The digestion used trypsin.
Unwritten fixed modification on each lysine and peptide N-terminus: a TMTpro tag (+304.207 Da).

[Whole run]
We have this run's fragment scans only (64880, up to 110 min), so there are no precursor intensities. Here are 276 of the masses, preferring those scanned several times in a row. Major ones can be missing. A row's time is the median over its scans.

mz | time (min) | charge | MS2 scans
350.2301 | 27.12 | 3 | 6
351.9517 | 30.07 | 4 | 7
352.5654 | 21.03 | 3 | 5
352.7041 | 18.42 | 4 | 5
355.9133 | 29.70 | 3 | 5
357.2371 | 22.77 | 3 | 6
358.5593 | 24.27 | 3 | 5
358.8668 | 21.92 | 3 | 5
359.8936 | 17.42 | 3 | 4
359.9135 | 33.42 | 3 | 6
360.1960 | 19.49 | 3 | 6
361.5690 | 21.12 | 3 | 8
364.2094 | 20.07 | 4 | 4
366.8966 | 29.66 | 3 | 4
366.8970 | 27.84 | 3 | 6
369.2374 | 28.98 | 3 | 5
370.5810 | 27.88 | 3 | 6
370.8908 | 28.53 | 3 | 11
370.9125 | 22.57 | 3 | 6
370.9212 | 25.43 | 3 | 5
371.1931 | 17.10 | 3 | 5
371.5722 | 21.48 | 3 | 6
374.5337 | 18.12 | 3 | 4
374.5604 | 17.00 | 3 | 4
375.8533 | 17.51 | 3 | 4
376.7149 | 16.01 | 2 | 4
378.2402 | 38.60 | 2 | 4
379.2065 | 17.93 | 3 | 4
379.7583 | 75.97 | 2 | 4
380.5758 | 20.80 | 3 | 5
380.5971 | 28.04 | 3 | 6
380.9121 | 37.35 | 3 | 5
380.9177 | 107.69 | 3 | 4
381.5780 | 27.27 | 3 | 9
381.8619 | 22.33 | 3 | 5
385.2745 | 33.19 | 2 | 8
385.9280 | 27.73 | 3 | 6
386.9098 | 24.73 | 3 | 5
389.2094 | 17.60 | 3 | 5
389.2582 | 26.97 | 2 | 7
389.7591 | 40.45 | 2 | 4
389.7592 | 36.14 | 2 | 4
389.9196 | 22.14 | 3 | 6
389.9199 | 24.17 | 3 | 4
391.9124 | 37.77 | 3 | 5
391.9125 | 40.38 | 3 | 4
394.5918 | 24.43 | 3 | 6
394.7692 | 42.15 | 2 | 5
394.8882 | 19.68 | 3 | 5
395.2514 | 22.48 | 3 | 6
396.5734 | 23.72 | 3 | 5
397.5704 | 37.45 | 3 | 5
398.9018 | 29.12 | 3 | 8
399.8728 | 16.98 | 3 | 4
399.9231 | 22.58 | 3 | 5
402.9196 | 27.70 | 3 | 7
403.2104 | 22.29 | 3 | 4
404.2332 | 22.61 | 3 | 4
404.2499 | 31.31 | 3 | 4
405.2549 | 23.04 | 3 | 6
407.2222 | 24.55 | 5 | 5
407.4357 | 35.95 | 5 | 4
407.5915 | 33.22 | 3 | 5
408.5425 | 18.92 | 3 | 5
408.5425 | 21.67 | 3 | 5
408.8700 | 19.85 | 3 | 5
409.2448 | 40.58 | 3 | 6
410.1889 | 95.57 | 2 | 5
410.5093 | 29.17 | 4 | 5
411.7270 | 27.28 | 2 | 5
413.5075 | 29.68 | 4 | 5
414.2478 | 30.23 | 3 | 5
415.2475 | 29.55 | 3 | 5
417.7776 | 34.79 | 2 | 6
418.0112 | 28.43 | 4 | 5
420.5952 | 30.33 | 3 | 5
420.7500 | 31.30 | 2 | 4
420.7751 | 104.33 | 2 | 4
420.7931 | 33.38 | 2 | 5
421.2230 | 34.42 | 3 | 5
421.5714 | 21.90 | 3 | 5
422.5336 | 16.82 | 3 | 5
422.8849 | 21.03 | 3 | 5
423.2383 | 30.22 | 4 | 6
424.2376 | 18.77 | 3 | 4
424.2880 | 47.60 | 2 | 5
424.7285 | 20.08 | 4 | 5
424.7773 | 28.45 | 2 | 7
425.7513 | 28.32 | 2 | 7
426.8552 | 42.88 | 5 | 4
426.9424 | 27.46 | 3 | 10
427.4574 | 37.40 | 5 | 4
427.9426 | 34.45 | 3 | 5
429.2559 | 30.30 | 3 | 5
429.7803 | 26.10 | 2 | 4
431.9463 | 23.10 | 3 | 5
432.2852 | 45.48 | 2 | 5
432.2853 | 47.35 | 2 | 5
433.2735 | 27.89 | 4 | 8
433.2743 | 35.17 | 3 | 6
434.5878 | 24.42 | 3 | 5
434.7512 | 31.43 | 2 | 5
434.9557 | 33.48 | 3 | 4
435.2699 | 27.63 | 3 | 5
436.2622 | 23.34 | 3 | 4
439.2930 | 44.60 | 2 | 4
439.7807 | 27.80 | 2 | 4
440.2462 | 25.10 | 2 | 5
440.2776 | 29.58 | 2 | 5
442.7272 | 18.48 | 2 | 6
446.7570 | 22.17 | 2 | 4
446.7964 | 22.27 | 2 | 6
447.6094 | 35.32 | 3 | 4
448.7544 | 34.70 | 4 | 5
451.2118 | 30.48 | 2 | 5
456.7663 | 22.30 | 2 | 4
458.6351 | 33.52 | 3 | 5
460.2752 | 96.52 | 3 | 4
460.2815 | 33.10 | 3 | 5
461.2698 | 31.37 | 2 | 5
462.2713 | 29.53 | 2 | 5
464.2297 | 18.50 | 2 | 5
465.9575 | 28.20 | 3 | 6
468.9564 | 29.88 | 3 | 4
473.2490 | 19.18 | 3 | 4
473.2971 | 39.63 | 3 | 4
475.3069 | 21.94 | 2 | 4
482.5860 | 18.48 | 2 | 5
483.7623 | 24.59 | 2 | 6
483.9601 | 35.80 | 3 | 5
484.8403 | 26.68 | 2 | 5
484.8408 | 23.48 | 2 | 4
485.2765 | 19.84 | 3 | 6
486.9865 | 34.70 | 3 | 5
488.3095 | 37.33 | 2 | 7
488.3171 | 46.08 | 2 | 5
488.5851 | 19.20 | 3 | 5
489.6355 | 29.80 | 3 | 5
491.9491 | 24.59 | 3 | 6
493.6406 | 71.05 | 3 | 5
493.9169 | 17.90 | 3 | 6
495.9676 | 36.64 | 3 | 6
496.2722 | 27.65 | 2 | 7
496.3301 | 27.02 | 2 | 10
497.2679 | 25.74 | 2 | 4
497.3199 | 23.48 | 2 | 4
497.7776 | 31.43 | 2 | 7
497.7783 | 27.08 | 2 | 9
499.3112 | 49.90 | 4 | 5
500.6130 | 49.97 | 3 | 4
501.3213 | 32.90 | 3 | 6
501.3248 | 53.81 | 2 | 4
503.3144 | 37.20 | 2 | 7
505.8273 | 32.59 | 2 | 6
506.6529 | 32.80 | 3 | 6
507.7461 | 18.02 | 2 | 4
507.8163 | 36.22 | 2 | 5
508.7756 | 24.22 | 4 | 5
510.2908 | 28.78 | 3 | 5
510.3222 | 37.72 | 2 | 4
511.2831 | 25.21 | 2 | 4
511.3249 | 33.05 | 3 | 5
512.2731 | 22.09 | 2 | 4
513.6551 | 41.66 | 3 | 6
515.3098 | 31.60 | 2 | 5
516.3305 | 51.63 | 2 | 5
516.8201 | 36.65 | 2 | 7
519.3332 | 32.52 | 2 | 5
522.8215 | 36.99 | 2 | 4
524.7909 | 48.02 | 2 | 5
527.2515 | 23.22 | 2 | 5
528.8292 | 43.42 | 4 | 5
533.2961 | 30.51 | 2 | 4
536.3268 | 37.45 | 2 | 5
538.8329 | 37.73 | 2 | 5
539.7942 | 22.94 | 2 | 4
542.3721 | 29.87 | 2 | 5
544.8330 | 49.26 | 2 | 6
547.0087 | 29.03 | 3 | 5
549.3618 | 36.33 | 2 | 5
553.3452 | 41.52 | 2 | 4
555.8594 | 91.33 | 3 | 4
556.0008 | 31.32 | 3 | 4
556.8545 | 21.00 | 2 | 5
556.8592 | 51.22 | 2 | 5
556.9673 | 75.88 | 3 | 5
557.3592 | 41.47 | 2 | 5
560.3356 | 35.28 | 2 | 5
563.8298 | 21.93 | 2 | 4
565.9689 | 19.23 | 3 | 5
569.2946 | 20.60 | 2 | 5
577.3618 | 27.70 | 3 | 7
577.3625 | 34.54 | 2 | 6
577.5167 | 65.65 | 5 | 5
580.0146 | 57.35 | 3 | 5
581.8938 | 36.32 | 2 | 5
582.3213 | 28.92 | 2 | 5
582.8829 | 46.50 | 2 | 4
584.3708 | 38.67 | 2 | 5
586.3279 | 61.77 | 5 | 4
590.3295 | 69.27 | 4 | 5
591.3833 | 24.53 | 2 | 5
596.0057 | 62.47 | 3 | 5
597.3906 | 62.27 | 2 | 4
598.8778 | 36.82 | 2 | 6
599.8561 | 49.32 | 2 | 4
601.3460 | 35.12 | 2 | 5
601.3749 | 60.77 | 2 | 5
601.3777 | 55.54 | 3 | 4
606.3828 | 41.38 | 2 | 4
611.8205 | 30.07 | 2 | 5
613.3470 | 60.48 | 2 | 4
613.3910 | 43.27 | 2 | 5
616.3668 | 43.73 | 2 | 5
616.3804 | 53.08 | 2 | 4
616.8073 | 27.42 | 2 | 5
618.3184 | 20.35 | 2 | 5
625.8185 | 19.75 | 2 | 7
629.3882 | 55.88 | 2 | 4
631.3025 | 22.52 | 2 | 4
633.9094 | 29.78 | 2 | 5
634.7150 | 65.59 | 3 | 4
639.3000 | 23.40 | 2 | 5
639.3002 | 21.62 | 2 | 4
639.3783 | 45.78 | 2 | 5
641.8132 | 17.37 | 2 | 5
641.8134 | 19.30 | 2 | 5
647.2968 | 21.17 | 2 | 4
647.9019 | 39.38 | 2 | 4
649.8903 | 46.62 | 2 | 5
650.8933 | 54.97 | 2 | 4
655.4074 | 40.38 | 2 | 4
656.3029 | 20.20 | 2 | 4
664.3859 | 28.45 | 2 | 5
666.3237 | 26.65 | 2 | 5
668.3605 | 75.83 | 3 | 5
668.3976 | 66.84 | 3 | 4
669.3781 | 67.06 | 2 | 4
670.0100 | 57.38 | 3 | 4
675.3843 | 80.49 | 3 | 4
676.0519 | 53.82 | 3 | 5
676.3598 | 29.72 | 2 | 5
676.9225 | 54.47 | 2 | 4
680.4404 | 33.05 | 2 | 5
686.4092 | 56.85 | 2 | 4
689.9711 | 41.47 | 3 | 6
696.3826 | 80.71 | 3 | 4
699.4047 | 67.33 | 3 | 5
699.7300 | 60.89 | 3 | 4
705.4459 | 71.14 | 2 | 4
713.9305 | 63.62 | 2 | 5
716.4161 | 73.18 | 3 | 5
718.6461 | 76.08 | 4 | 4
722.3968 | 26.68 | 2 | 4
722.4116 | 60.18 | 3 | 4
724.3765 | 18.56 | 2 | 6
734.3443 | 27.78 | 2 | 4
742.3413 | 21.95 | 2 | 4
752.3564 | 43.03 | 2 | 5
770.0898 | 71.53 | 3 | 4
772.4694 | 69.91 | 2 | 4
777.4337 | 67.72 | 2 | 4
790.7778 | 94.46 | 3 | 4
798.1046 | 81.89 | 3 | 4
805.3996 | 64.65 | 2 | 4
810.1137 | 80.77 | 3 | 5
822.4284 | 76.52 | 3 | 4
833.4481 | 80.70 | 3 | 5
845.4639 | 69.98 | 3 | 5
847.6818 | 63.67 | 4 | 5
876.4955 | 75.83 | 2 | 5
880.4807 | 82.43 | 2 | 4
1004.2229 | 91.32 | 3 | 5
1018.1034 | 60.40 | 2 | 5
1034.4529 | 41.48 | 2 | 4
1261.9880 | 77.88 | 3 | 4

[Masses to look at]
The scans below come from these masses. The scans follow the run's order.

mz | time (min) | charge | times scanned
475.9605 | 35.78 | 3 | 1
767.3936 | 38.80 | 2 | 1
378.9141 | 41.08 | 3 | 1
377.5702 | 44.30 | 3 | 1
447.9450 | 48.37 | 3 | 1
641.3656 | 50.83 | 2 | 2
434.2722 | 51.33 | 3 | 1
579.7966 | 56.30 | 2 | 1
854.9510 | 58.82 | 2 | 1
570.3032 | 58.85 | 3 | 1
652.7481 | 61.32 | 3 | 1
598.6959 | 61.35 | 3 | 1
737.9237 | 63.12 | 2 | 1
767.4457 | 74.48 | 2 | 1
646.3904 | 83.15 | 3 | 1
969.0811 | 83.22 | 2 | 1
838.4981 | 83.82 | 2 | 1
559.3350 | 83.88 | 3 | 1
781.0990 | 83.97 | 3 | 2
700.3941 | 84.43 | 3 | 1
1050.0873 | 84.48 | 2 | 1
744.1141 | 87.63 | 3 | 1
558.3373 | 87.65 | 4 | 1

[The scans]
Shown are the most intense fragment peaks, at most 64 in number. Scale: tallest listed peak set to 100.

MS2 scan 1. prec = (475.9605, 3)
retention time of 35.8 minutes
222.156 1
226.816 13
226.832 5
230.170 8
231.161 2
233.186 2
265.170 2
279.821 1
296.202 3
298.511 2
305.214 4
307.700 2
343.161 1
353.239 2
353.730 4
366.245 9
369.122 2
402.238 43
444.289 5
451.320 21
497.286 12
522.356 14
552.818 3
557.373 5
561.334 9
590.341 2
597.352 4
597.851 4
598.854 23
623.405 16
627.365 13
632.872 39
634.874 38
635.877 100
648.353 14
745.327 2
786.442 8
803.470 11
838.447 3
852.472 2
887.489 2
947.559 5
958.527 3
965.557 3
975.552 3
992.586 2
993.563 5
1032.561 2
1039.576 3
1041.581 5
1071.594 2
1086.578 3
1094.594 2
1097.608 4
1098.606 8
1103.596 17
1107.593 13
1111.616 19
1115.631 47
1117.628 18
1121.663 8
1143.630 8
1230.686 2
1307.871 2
Fragment annotation:
231.16	b1++
305.21	cleaved tag
307.70	b3-NH3++
343.16	internal LGGD
402.24	b5++
451.32	y1
522.36	y2
557.37	b2-NH3
623.41	y3
786.44	b5-NH3
803.47	b5
852.47	y6
887.49	b6-NH3
947.56	a7
958.53	b7-NH3
965.56	y7
975.55	b7
Sequence: RLGGDTAK (99%)

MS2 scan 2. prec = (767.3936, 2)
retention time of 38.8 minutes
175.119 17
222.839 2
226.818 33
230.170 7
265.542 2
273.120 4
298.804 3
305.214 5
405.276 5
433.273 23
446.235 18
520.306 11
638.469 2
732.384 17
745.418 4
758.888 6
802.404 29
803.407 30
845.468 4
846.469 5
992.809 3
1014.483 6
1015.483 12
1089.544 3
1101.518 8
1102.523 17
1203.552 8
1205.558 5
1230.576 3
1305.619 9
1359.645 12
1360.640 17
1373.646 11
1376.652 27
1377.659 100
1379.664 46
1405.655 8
Fragment annotation:
175.12	y1
273.12	y2-NH3
305.21	cleaved tag
405.28	a1
433.27	b1
446.24	y4
520.31	b2
732.38	b4
758.89	precursor-NH3++
802.40	y7
803.41	y7 iso1
845.47	b5
846.47	b5 iso1
1014.48	y9
1101.52	y10
Sequence: QSPDINQ(deam)GVDR (85%); alternatively QSPDIN(deam)QGVDR (10%)
The peaks do not settle the modification site.

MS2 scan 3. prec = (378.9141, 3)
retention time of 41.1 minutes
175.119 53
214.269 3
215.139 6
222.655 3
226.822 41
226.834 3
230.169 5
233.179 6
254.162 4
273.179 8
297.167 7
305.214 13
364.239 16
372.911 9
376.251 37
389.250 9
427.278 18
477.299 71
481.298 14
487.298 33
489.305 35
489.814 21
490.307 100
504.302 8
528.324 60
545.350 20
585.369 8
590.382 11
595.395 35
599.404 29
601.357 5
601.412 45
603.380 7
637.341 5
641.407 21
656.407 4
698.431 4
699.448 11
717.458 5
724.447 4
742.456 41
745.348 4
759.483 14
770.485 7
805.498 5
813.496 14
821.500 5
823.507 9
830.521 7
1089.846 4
Fragment annotation:
175.12	y1
215.14	internal TI
222.66	y3++
273.18	y4++
305.21	cleaved tag
372.91	precursor-H2O+++
376.25	b1
427.28	y3-NH3
477.30	b2
528.32	y4-NH3
545.35	y4
590.38	b3
641.41	y5-NH3
742.46	y6-NH3
759.48	y6
Sequence: ATITLRR (80%)

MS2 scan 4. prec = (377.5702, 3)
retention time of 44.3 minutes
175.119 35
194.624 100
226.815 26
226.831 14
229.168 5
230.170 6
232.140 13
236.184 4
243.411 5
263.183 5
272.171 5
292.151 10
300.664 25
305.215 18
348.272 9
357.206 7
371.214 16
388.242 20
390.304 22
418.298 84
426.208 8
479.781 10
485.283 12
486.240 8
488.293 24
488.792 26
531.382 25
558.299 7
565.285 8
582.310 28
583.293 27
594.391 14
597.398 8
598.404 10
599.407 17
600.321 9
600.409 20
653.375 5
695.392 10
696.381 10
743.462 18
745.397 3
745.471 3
Fragment annotation:
175.12	y1
194.62	y3++
292.15	y5-NH3++
300.66	y5++
305.22	cleaved tag
357.21	y6++
371.21	y3-NH3
388.24	y3
390.30	a1
418.30	b1
426.21	internal PDGR
486.24	y4-NH3
531.38	b2
582.31	y5-H2O
583.29	y5-NH3
600.32	y5
695.39	y6-H2O
696.38	y6-NH3
743.46	b4
Sequence: LLPDGRR (85%)

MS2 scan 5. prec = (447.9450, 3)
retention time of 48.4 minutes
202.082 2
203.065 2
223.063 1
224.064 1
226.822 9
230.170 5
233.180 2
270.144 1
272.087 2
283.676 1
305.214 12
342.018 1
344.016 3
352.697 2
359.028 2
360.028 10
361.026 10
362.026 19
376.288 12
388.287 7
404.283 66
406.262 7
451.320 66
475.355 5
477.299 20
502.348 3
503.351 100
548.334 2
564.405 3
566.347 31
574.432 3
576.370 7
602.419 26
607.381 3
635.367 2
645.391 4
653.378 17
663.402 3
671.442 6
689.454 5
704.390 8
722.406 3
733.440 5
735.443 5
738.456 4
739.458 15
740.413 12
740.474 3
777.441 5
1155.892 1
Fragment annotation:
203.07	internal SD
283.68	y2++
305.21	cleaved tag
376.29	a1
404.28	b1
451.32	y1
475.36	a2
503.35	b2
548.33	y2-H2O
566.35	y2
602.42	b3
635.37	y3-H2O
653.38	y3
671.44	b4-H2O
689.45	b4
722.41	y4-H2O
740.41	y4
Sequence: VVVSSDK (99%)

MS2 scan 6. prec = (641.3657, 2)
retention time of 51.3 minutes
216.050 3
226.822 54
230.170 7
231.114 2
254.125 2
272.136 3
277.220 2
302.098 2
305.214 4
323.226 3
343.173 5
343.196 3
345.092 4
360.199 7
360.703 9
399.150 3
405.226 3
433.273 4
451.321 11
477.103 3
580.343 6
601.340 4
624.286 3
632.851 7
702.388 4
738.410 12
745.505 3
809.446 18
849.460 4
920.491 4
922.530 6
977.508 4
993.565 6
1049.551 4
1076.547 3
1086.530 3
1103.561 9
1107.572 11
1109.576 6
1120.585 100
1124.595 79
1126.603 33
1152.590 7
Fragment annotation:
272.14	y2-NH3
305.21	cleaved tag
343.17	y3-NH3
360.20	y3
433.27	b2
580.34	b3
601.34	y6
632.85	precursor-NH3++
702.39	y7
738.41	b5
809.45	b6
849.46	y8
920.49	y9
922.53	b7
993.57	b8
Sequence: GAFTGAIANR (99%)

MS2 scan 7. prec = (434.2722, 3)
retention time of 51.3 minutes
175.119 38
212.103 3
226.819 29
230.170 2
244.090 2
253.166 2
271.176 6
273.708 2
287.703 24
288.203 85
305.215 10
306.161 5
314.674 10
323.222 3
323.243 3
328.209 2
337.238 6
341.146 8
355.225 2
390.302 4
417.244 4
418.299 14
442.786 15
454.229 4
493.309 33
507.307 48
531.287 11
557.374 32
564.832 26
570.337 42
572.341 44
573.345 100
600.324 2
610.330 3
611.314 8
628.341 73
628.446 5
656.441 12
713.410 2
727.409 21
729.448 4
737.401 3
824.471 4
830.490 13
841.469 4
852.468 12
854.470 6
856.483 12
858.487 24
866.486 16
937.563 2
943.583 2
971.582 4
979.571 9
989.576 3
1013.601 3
Fragment annotation:
175.12	y1
212.10	internal PN
244.09	internal NE
271.18	y2-NH3
287.70	b2++
288.20	y2
305.22	cleaved tag
306.16	y5-NH3++
314.67	y5++
337.24	b3++
341.15	internal PNE
390.30	a1
417.24	y3
418.30	b1
442.79	b5++
454.23	internal PNEI
507.31	b6++
531.29	y4
557.37	b2-NH3
610.33	y5-H2O
611.31	y5-NH3
628.34	y5
656.44	b3-NH3
727.41	y6
866.49	y7-NH3
1013.60	b6
Sequence: LRVPNEIR (99%)

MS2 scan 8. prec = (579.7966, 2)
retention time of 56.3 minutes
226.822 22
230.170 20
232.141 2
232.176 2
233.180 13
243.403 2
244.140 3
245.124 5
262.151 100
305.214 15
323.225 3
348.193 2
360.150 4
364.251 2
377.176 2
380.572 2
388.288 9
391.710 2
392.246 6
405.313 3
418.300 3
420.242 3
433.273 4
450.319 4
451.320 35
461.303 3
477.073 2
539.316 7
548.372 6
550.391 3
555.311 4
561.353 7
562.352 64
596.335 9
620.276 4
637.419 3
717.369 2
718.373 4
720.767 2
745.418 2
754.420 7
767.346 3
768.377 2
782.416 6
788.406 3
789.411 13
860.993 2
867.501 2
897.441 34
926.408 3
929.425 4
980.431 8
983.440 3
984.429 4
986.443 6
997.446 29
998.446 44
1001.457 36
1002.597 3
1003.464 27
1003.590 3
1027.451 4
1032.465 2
Fragment annotation:
244.14	y2-H2O
245.12	y2-NH3
262.15	y2
305.21	cleaved tag
360.15	y3-NH3
364.25	a1
377.18	y3
392.25	b1
539.32	b2
596.34	b3
620.28	y5
754.42	a4
767.35	y6
782.42	b4
897.44	b5
Sequence: SFGWDSR (98%)

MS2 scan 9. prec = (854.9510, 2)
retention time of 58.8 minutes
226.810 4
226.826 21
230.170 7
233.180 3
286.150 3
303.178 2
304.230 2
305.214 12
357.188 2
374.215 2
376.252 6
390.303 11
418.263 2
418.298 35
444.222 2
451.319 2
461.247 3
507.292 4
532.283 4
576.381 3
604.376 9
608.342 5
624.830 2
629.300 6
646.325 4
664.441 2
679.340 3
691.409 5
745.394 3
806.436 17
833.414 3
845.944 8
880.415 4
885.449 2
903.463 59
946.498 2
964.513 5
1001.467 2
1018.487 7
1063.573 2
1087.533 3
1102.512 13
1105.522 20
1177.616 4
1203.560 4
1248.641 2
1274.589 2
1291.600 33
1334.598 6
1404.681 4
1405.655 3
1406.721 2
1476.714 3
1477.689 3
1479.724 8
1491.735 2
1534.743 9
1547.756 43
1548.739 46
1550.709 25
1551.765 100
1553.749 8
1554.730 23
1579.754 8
Fragment annotation:
286.15	y2-NH3
303.18	y2
305.21	cleaved tag
357.19	y3-NH3
374.22	y3
390.30	a1
418.30	b1
444.22	y4-NH3
461.25	y4
532.28	y5
576.38	a2
604.38	b2
629.30	y6-NH3
646.33	y6
691.41	b3
745.39	y7
806.44	b4
845.94	precursor-H2O++
885.45	y9-H2O
903.46	y9
946.50	b6-H2O
964.51	b6
1001.47	y10-NH3
1018.49	y10
1063.57	b7
1105.52	y11
1177.62	b8
1291.60	y12
1406.72	b11
Sequence: LWSDGTVNASAQR (99%)

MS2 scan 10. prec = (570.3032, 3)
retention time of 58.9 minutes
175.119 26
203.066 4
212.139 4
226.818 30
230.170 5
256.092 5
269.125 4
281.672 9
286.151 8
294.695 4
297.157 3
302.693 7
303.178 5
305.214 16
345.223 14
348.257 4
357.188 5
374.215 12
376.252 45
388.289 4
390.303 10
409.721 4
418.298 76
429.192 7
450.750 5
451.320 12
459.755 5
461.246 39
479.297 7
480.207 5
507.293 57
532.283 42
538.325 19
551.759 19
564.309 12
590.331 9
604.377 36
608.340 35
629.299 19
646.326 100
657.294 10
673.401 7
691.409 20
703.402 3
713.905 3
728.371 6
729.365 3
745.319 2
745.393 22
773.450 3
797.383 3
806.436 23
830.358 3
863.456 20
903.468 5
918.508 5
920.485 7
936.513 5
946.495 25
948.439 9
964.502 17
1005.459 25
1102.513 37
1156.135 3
Same neutral mass as scan 9, at another charge and at about the same time. The peaks in common include that scan's b6, y2, y3, y4, y5, y6, y7 and y9.
Fragment annotation:
175.12	y1
203.07	internal SD
286.15	y2-NH3
303.18	y2
305.21	cleaved tag
357.19	y3-NH3
374.22	y3
390.30	a1
418.30	b1
461.25	y4
532.28	y5
604.38	b2
629.30	y6-NH3
646.33	y6
673.40	b3-H2O
691.41	b3
728.37	y7-NH3
745.39	y7
806.44	b4
863.46	b5
903.47	y9
936.51	a6
946.50	b6-H2O
964.50	b6
Sequence: LWSDGTVNASAQR (99%)

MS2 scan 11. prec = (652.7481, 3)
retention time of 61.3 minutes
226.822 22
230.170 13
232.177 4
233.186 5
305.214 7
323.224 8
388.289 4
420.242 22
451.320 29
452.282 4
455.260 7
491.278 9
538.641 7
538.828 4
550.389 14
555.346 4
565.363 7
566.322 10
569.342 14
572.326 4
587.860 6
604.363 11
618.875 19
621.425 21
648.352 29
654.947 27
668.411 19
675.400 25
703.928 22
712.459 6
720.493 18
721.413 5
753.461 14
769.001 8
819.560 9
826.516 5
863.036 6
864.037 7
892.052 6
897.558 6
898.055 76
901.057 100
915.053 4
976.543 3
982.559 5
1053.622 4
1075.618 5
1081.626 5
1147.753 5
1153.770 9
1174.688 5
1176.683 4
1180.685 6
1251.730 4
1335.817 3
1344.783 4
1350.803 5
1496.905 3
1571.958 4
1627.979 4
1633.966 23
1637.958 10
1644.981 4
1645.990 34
Fragment annotation:
305.21	cleaved tag
420.24	b1
451.32	y1
550.39	y2
569.34	b5++
618.88	b6++
621.43	y3
648.35	b3
654.95	y7++
668.41	b7++
703.93	b8++
712.46	y8++
720.49	y4
753.46	b9++
769.00	y9++
819.56	y5
1335.82	b7
Sequence: DLDGKVVAVK (99%)

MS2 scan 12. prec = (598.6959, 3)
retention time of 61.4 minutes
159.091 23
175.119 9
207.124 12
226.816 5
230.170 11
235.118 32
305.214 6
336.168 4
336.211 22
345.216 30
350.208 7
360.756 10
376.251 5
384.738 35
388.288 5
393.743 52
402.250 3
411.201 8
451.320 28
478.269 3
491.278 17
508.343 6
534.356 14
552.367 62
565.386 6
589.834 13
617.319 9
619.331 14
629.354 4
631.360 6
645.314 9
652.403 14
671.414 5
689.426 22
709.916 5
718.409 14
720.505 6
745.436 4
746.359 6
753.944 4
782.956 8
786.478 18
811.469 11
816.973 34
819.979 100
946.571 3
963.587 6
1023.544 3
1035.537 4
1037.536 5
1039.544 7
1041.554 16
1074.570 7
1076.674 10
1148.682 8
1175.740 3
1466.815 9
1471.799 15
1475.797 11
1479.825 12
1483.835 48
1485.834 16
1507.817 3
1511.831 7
Fragment annotation:
175.12	y1
305.21	cleaved tag
360.76	y3++
376.25	b1
491.28	b2
619.33	b3
652.40	y8++
709.92	y9++
718.41	b4
720.51	y3
753.94	b8++
946.57	y5-NH3
963.59	y5
1074.57	b7
1076.67	y6
1175.74	y7
Sequence: ADQVLQDKLR (90%)

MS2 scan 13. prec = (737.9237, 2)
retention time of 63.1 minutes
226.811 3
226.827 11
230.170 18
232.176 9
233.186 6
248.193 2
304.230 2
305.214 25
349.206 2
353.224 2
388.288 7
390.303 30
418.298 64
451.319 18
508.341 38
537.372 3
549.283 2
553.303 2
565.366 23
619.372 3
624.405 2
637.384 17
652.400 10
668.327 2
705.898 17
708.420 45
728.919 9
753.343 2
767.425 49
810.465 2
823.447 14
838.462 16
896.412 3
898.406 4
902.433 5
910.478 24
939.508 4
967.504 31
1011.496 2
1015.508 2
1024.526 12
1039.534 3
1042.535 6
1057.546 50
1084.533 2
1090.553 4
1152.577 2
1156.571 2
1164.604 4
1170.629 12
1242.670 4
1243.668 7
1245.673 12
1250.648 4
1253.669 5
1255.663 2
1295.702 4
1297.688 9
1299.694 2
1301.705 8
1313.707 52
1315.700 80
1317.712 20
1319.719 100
Fragment annotation:
305.21	cleaved tag
390.30	a1
418.30	b1
451.32	y1
508.34	y2
537.37	a2
565.37	b2
619.37	y3-H2O
624.41	a3
637.38	y3
652.40	b3
708.42	y4
728.92	precursor-H2O++
767.43	b4
810.47	a5
823.45	y5
838.46	b5
910.48	y6
939.51	a6
967.50	b6
1024.53	b7
1039.53	y7-H2O
1057.55	y7
Sequence: IFSDAEGK (99%)

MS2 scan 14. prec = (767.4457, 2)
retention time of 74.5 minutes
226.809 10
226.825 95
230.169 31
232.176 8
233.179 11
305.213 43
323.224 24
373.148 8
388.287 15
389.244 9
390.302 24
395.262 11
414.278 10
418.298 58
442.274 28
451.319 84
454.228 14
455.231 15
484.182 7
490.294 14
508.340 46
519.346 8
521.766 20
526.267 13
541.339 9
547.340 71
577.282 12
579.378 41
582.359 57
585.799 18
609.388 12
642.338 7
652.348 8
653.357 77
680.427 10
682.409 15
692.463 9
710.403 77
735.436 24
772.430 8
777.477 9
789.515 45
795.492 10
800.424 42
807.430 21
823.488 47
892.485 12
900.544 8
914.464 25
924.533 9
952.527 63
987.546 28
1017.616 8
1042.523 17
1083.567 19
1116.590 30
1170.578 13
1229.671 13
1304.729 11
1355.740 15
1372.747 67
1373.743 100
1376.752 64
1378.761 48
Fragment annotation:
305.21	cleaved tag
390.30	a1
418.30	b1
451.32	y1
519.35	a2
547.34	b2
582.36	y2
682.41	a3
710.40	b3
795.49	a4
823.49	b4
924.53	a5
952.53	b5
987.55	y5
1083.57	b6
1116.59	y6
Sequence: LEYIEMK (99%)

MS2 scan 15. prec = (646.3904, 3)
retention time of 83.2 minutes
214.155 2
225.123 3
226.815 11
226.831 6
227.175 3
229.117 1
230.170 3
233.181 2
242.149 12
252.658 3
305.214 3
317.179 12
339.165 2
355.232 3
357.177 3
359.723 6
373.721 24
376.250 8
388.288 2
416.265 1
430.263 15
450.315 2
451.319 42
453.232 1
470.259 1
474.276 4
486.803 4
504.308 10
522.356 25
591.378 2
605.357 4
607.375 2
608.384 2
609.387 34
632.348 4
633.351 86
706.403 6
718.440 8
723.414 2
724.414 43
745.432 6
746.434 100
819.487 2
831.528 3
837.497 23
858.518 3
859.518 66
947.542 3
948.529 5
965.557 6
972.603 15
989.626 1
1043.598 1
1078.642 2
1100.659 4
Fragment annotation:
214.16	internal LQ-CO
227.18	internal II
229.12	internal LD
242.15	internal LQ
305.21	cleaved tag
355.23	internal ILQ
357.18	internal QLD
376.25	b1
451.32	y1
470.26	internal LQLD
474.28	y6-H2O++
504.31	b2
522.36	y2
591.38	y3-H2O
605.36	a3
609.39	y3
633.35	b3
706.40	y4-H2O
718.44	a4
724.41	y4
746.43	b4
819.49	y5-H2O
831.53	a5
837.50	y5
859.52	b5
947.54	y6-H2O
948.53	y6-NH3
965.56	y6
972.60	b6
1078.64	y7
1100.66	b7
Sequence: AQEIILQLDSAK (99%)

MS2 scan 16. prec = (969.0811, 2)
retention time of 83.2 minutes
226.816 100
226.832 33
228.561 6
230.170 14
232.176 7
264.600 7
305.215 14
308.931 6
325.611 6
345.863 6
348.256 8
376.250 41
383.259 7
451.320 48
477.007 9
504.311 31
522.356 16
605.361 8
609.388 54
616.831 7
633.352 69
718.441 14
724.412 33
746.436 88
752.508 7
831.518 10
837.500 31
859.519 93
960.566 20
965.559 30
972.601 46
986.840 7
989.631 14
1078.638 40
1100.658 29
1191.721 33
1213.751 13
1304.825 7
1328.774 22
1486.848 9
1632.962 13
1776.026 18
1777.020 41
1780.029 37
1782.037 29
The same neutral mass as scan 15, at another charge and at about the same time. Recurring here: scan 15's b7, y1, y2, y3, y4, y5, y6 and y7.
Fragment annotation:
305.22	cleaved tag
348.26	a1
376.25	b1
451.32	y1
504.31	b2
522.36	y2
605.36	a3
609.39	y3
633.35	b3
718.44	a4
724.41	y4
746.44	b4
837.50	y5
859.52	b5
960.57	precursor-NH3++
965.56	y6
972.60	b6
1078.64	y7
1100.66	b7
1191.72	y8
1213.75	b8
1304.83	y9
1328.77	b9
1486.85	b11
Sequence: AQEIILQLDSAK (99%)

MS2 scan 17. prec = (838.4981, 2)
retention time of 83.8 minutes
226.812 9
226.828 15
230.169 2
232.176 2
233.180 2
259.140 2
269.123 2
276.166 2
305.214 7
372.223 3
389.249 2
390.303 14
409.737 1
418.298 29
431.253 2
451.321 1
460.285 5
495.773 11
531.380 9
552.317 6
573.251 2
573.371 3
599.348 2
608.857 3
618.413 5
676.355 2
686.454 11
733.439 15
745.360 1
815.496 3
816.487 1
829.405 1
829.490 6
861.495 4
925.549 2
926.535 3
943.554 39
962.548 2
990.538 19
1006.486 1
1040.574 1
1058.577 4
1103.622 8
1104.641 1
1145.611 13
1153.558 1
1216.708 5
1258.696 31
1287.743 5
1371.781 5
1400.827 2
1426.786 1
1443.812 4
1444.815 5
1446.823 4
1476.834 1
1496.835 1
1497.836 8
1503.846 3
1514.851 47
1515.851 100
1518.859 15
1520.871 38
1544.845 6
Fragment annotation:
259.14	y2-NH3
276.17	y2
305.21	cleaved tag
372.22	y3-NH3
389.25	y3
390.30	a1
418.30	b1
460.29	y4
531.38	b2
573.37	y5
618.41	b3
686.45	y6
733.44	b4
815.50	y7
829.49	precursor-H2O++
861.50	b5
925.55	y8-H2O
926.54	y8-NH3
943.55	y8
962.55	a6
990.54	b6
1040.57	y9-H2O
1058.58	y9
1103.62	b7
1145.61	y10
1216.71	b8
1258.70	y11
1287.74	b9
1400.83	b10
Sequence: ILSDQEILAITR (99%)

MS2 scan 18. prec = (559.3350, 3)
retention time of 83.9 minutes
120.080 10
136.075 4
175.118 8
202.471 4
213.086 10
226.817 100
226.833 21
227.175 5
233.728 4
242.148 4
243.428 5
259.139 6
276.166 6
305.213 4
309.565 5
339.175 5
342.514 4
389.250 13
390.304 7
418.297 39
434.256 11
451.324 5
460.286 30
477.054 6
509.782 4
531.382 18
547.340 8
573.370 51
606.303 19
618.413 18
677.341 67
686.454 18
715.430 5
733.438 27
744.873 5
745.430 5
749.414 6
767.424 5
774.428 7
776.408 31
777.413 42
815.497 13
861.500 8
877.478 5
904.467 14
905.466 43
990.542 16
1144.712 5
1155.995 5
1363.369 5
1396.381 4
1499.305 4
The same neutral mass as scan 17, at another charge and at about the same time. Recurring here: scan 17's b5, b6, y2, y3, y4, y5, y6 and y7.
Fragment annotation:
175.12	y1
259.14	y2-NH3
276.17	y2
305.21	cleaved tag
389.25	y3
390.30	a1
418.30	b1
460.29	y4
531.38	b2
573.37	y5
618.41	b3
686.45	y6
715.43	b4-H2O
733.44	b4
815.50	y7
861.50	b5
990.54	b6
Sequence: ILSDQEILAITR (99%)

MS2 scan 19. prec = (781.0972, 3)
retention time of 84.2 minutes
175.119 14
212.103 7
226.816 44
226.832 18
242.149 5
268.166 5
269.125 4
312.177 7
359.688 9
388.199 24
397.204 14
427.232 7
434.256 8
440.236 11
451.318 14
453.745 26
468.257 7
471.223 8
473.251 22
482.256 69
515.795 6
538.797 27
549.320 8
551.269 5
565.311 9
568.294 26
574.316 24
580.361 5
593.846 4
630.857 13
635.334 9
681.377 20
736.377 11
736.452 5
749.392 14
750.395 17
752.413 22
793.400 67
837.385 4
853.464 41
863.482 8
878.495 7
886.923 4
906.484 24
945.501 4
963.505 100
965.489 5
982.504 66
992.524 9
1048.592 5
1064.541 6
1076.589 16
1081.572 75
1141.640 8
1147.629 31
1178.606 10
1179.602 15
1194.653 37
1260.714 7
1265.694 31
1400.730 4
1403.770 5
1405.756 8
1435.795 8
Fragment annotation:
175.12	y1
242.15	internal IQ
312.18	y2
427.23	y7++
434.26	b1
440.24	y3
551.27	y4-NH3
568.29	y4
635.33	b4
681.38	y5
736.38	b5
752.41	y6
793.40	b6
853.46	y7
878.50	a7
906.48	b7
945.50	b8-H2O
963.51	b8
982.50	y8
1048.59	a9
1064.54	y9-NH3
1076.59	b9
1081.57	y9
1147.63	b10
1194.65	y10
1260.71	b11
1265.69	y11
1435.80	y13
Sequence: ESGGTGLGLAIVETAIQQHR (99%)

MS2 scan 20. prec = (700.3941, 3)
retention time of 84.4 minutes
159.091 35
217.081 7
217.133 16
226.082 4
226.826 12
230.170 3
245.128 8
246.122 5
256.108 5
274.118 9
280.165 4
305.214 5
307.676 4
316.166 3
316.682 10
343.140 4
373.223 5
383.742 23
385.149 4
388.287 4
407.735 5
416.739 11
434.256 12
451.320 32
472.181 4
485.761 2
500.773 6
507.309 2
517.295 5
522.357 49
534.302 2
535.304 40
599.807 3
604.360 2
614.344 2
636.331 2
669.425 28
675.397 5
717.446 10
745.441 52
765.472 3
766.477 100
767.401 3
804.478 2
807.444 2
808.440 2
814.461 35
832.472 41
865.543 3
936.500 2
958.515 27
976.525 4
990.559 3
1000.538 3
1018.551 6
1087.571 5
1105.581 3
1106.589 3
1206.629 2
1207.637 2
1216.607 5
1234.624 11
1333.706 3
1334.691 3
Fragment annotation:
159.09	Imm-W
217.08	internal SE
217.13	internal PF-CO
245.13	internal PF
246.12	internal SW-CO
256.11	internal SW-H2O
274.12	internal SW
305.21	cleaved tag
316.17	internal PFA
383.74	y4++
434.26	b1
451.32	y1
507.31	a2
517.30	b2-H2O
522.36	y2
535.30	b2
604.36	a3
614.34	b3-H2O
669.43	y3
717.45	a4
745.44	b4
766.48	y4
804.48	a5
814.46	b5-H2O
832.47	b5
865.54	y5
990.56	a6
1000.54	b6-H2O
1018.55	b6
1087.57	b7-H2O
1105.58	b7
1106.59	b7 iso1
1206.63	a8
1207.64	a8 iso1
1216.61	b8-H2O
1234.62	b8
1333.71	b9
Sequence: ETPISWSEVPFAK (99%)

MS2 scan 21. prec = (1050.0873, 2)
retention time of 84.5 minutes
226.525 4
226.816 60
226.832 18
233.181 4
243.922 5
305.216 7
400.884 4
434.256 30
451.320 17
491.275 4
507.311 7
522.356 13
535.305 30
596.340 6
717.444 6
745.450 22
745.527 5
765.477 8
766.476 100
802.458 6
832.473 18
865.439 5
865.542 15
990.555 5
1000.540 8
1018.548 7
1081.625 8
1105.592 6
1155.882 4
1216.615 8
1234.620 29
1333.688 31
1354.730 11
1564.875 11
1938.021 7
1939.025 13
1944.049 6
The same neutral mass as scan 20, in a different charge state and at about the same time. Recurring here: that scan's b6, b7, b8, b9, y1, y2, y4 and y5.
Fragment annotation:
305.22	cleaved tag
434.26	b1
451.32	y1
507.31	a2
522.36	y2
535.31	b2
717.44	a4
745.45	b4
766.48	y4
832.47	b5
865.54	y5
990.56	a6
1000.54	b6-H2O
1018.55	b6
1081.63	y7
1105.59	b7
1216.62	b8-H2O
1234.62	b8
1333.69	b9
1354.73	y9
1564.88	y11
Sequence: ETPISWSEVPFAK (99%)

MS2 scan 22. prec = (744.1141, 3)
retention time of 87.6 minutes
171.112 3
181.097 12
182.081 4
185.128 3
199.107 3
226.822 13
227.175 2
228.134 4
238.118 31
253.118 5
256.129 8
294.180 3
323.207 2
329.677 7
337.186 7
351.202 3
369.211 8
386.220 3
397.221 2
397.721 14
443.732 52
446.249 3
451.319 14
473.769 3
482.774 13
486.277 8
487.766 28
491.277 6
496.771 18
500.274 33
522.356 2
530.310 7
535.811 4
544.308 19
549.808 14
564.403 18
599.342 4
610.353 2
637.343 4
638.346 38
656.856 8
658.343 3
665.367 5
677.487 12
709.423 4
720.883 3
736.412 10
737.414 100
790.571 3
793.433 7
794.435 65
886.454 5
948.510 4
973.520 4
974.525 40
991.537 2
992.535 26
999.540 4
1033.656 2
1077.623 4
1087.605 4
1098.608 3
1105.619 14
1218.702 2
Fragment annotation:
329.68	b3++
386.22	b4++
443.73	b5++
451.32	y1
500.27	b6++
549.81	b7++
564.40	y2
599.34	b8++
656.86	b9++
658.34	b3
677.49	y3
720.88	b10++
790.57	y4
886.45	b5
999.54	b6
1033.66	y6
1098.61	b7
Sequence: THDIDLVVDQLILK (99%)

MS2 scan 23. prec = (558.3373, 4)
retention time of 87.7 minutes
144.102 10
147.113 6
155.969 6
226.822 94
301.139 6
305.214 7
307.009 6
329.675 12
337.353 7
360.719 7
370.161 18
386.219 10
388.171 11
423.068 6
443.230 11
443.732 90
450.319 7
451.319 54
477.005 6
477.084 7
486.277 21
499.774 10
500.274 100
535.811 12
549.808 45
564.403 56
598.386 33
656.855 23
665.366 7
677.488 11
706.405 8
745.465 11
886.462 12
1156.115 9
The same neutral mass as scan 22, at another charge and at about the same time. Shared peaks include scan 22's b5, b5++, b6++, b7++, b9++, y1, y2 and y3.
Fragment annotation:
305.21	cleaved tag
329.68	b3++
386.22	b4++
443.73	b5++
451.32	y1
500.27	b6++
549.81	b7++
564.40	y2
656.86	b9++
677.49	y3
886.46	b5
Sequence: THDIDLVVDQLILK (99%)

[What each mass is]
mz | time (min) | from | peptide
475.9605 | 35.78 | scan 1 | RLGGDTAK
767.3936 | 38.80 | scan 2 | QSPDINQ(deam)GVDR (site uncertain)
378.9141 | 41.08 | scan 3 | ATITLRR (uncertain)
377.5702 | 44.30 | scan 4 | LLPDGRR
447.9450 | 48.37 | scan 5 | VVVSSDK
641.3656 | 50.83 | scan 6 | GAFTGAIANR
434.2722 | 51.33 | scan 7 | LRVPNEIR
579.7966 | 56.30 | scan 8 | SFGWDSR
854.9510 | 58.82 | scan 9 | LWSDGTVNASAQR
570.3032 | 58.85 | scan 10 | LWSDGTVNASAQR
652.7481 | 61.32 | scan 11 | DLDGKVVAVK
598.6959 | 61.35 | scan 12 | ADQVLQDKLR
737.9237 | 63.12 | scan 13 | IFSDAEGK
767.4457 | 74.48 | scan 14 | LEYIEMK
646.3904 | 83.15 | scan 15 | AQEIILQLDSAK
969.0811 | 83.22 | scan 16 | AQEIILQLDSAK
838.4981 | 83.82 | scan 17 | ILSDQEILAITR
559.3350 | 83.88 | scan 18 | ILSDQEILAITR
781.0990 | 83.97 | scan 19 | ESGGTGLGLAIVETAIQQHR
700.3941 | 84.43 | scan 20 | ETPISWSEVPFAK
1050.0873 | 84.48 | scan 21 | ETPISWSEVPFAK
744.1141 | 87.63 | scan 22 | THDIDLVVDQLILK
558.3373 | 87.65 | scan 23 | THDIDLVVDQLILK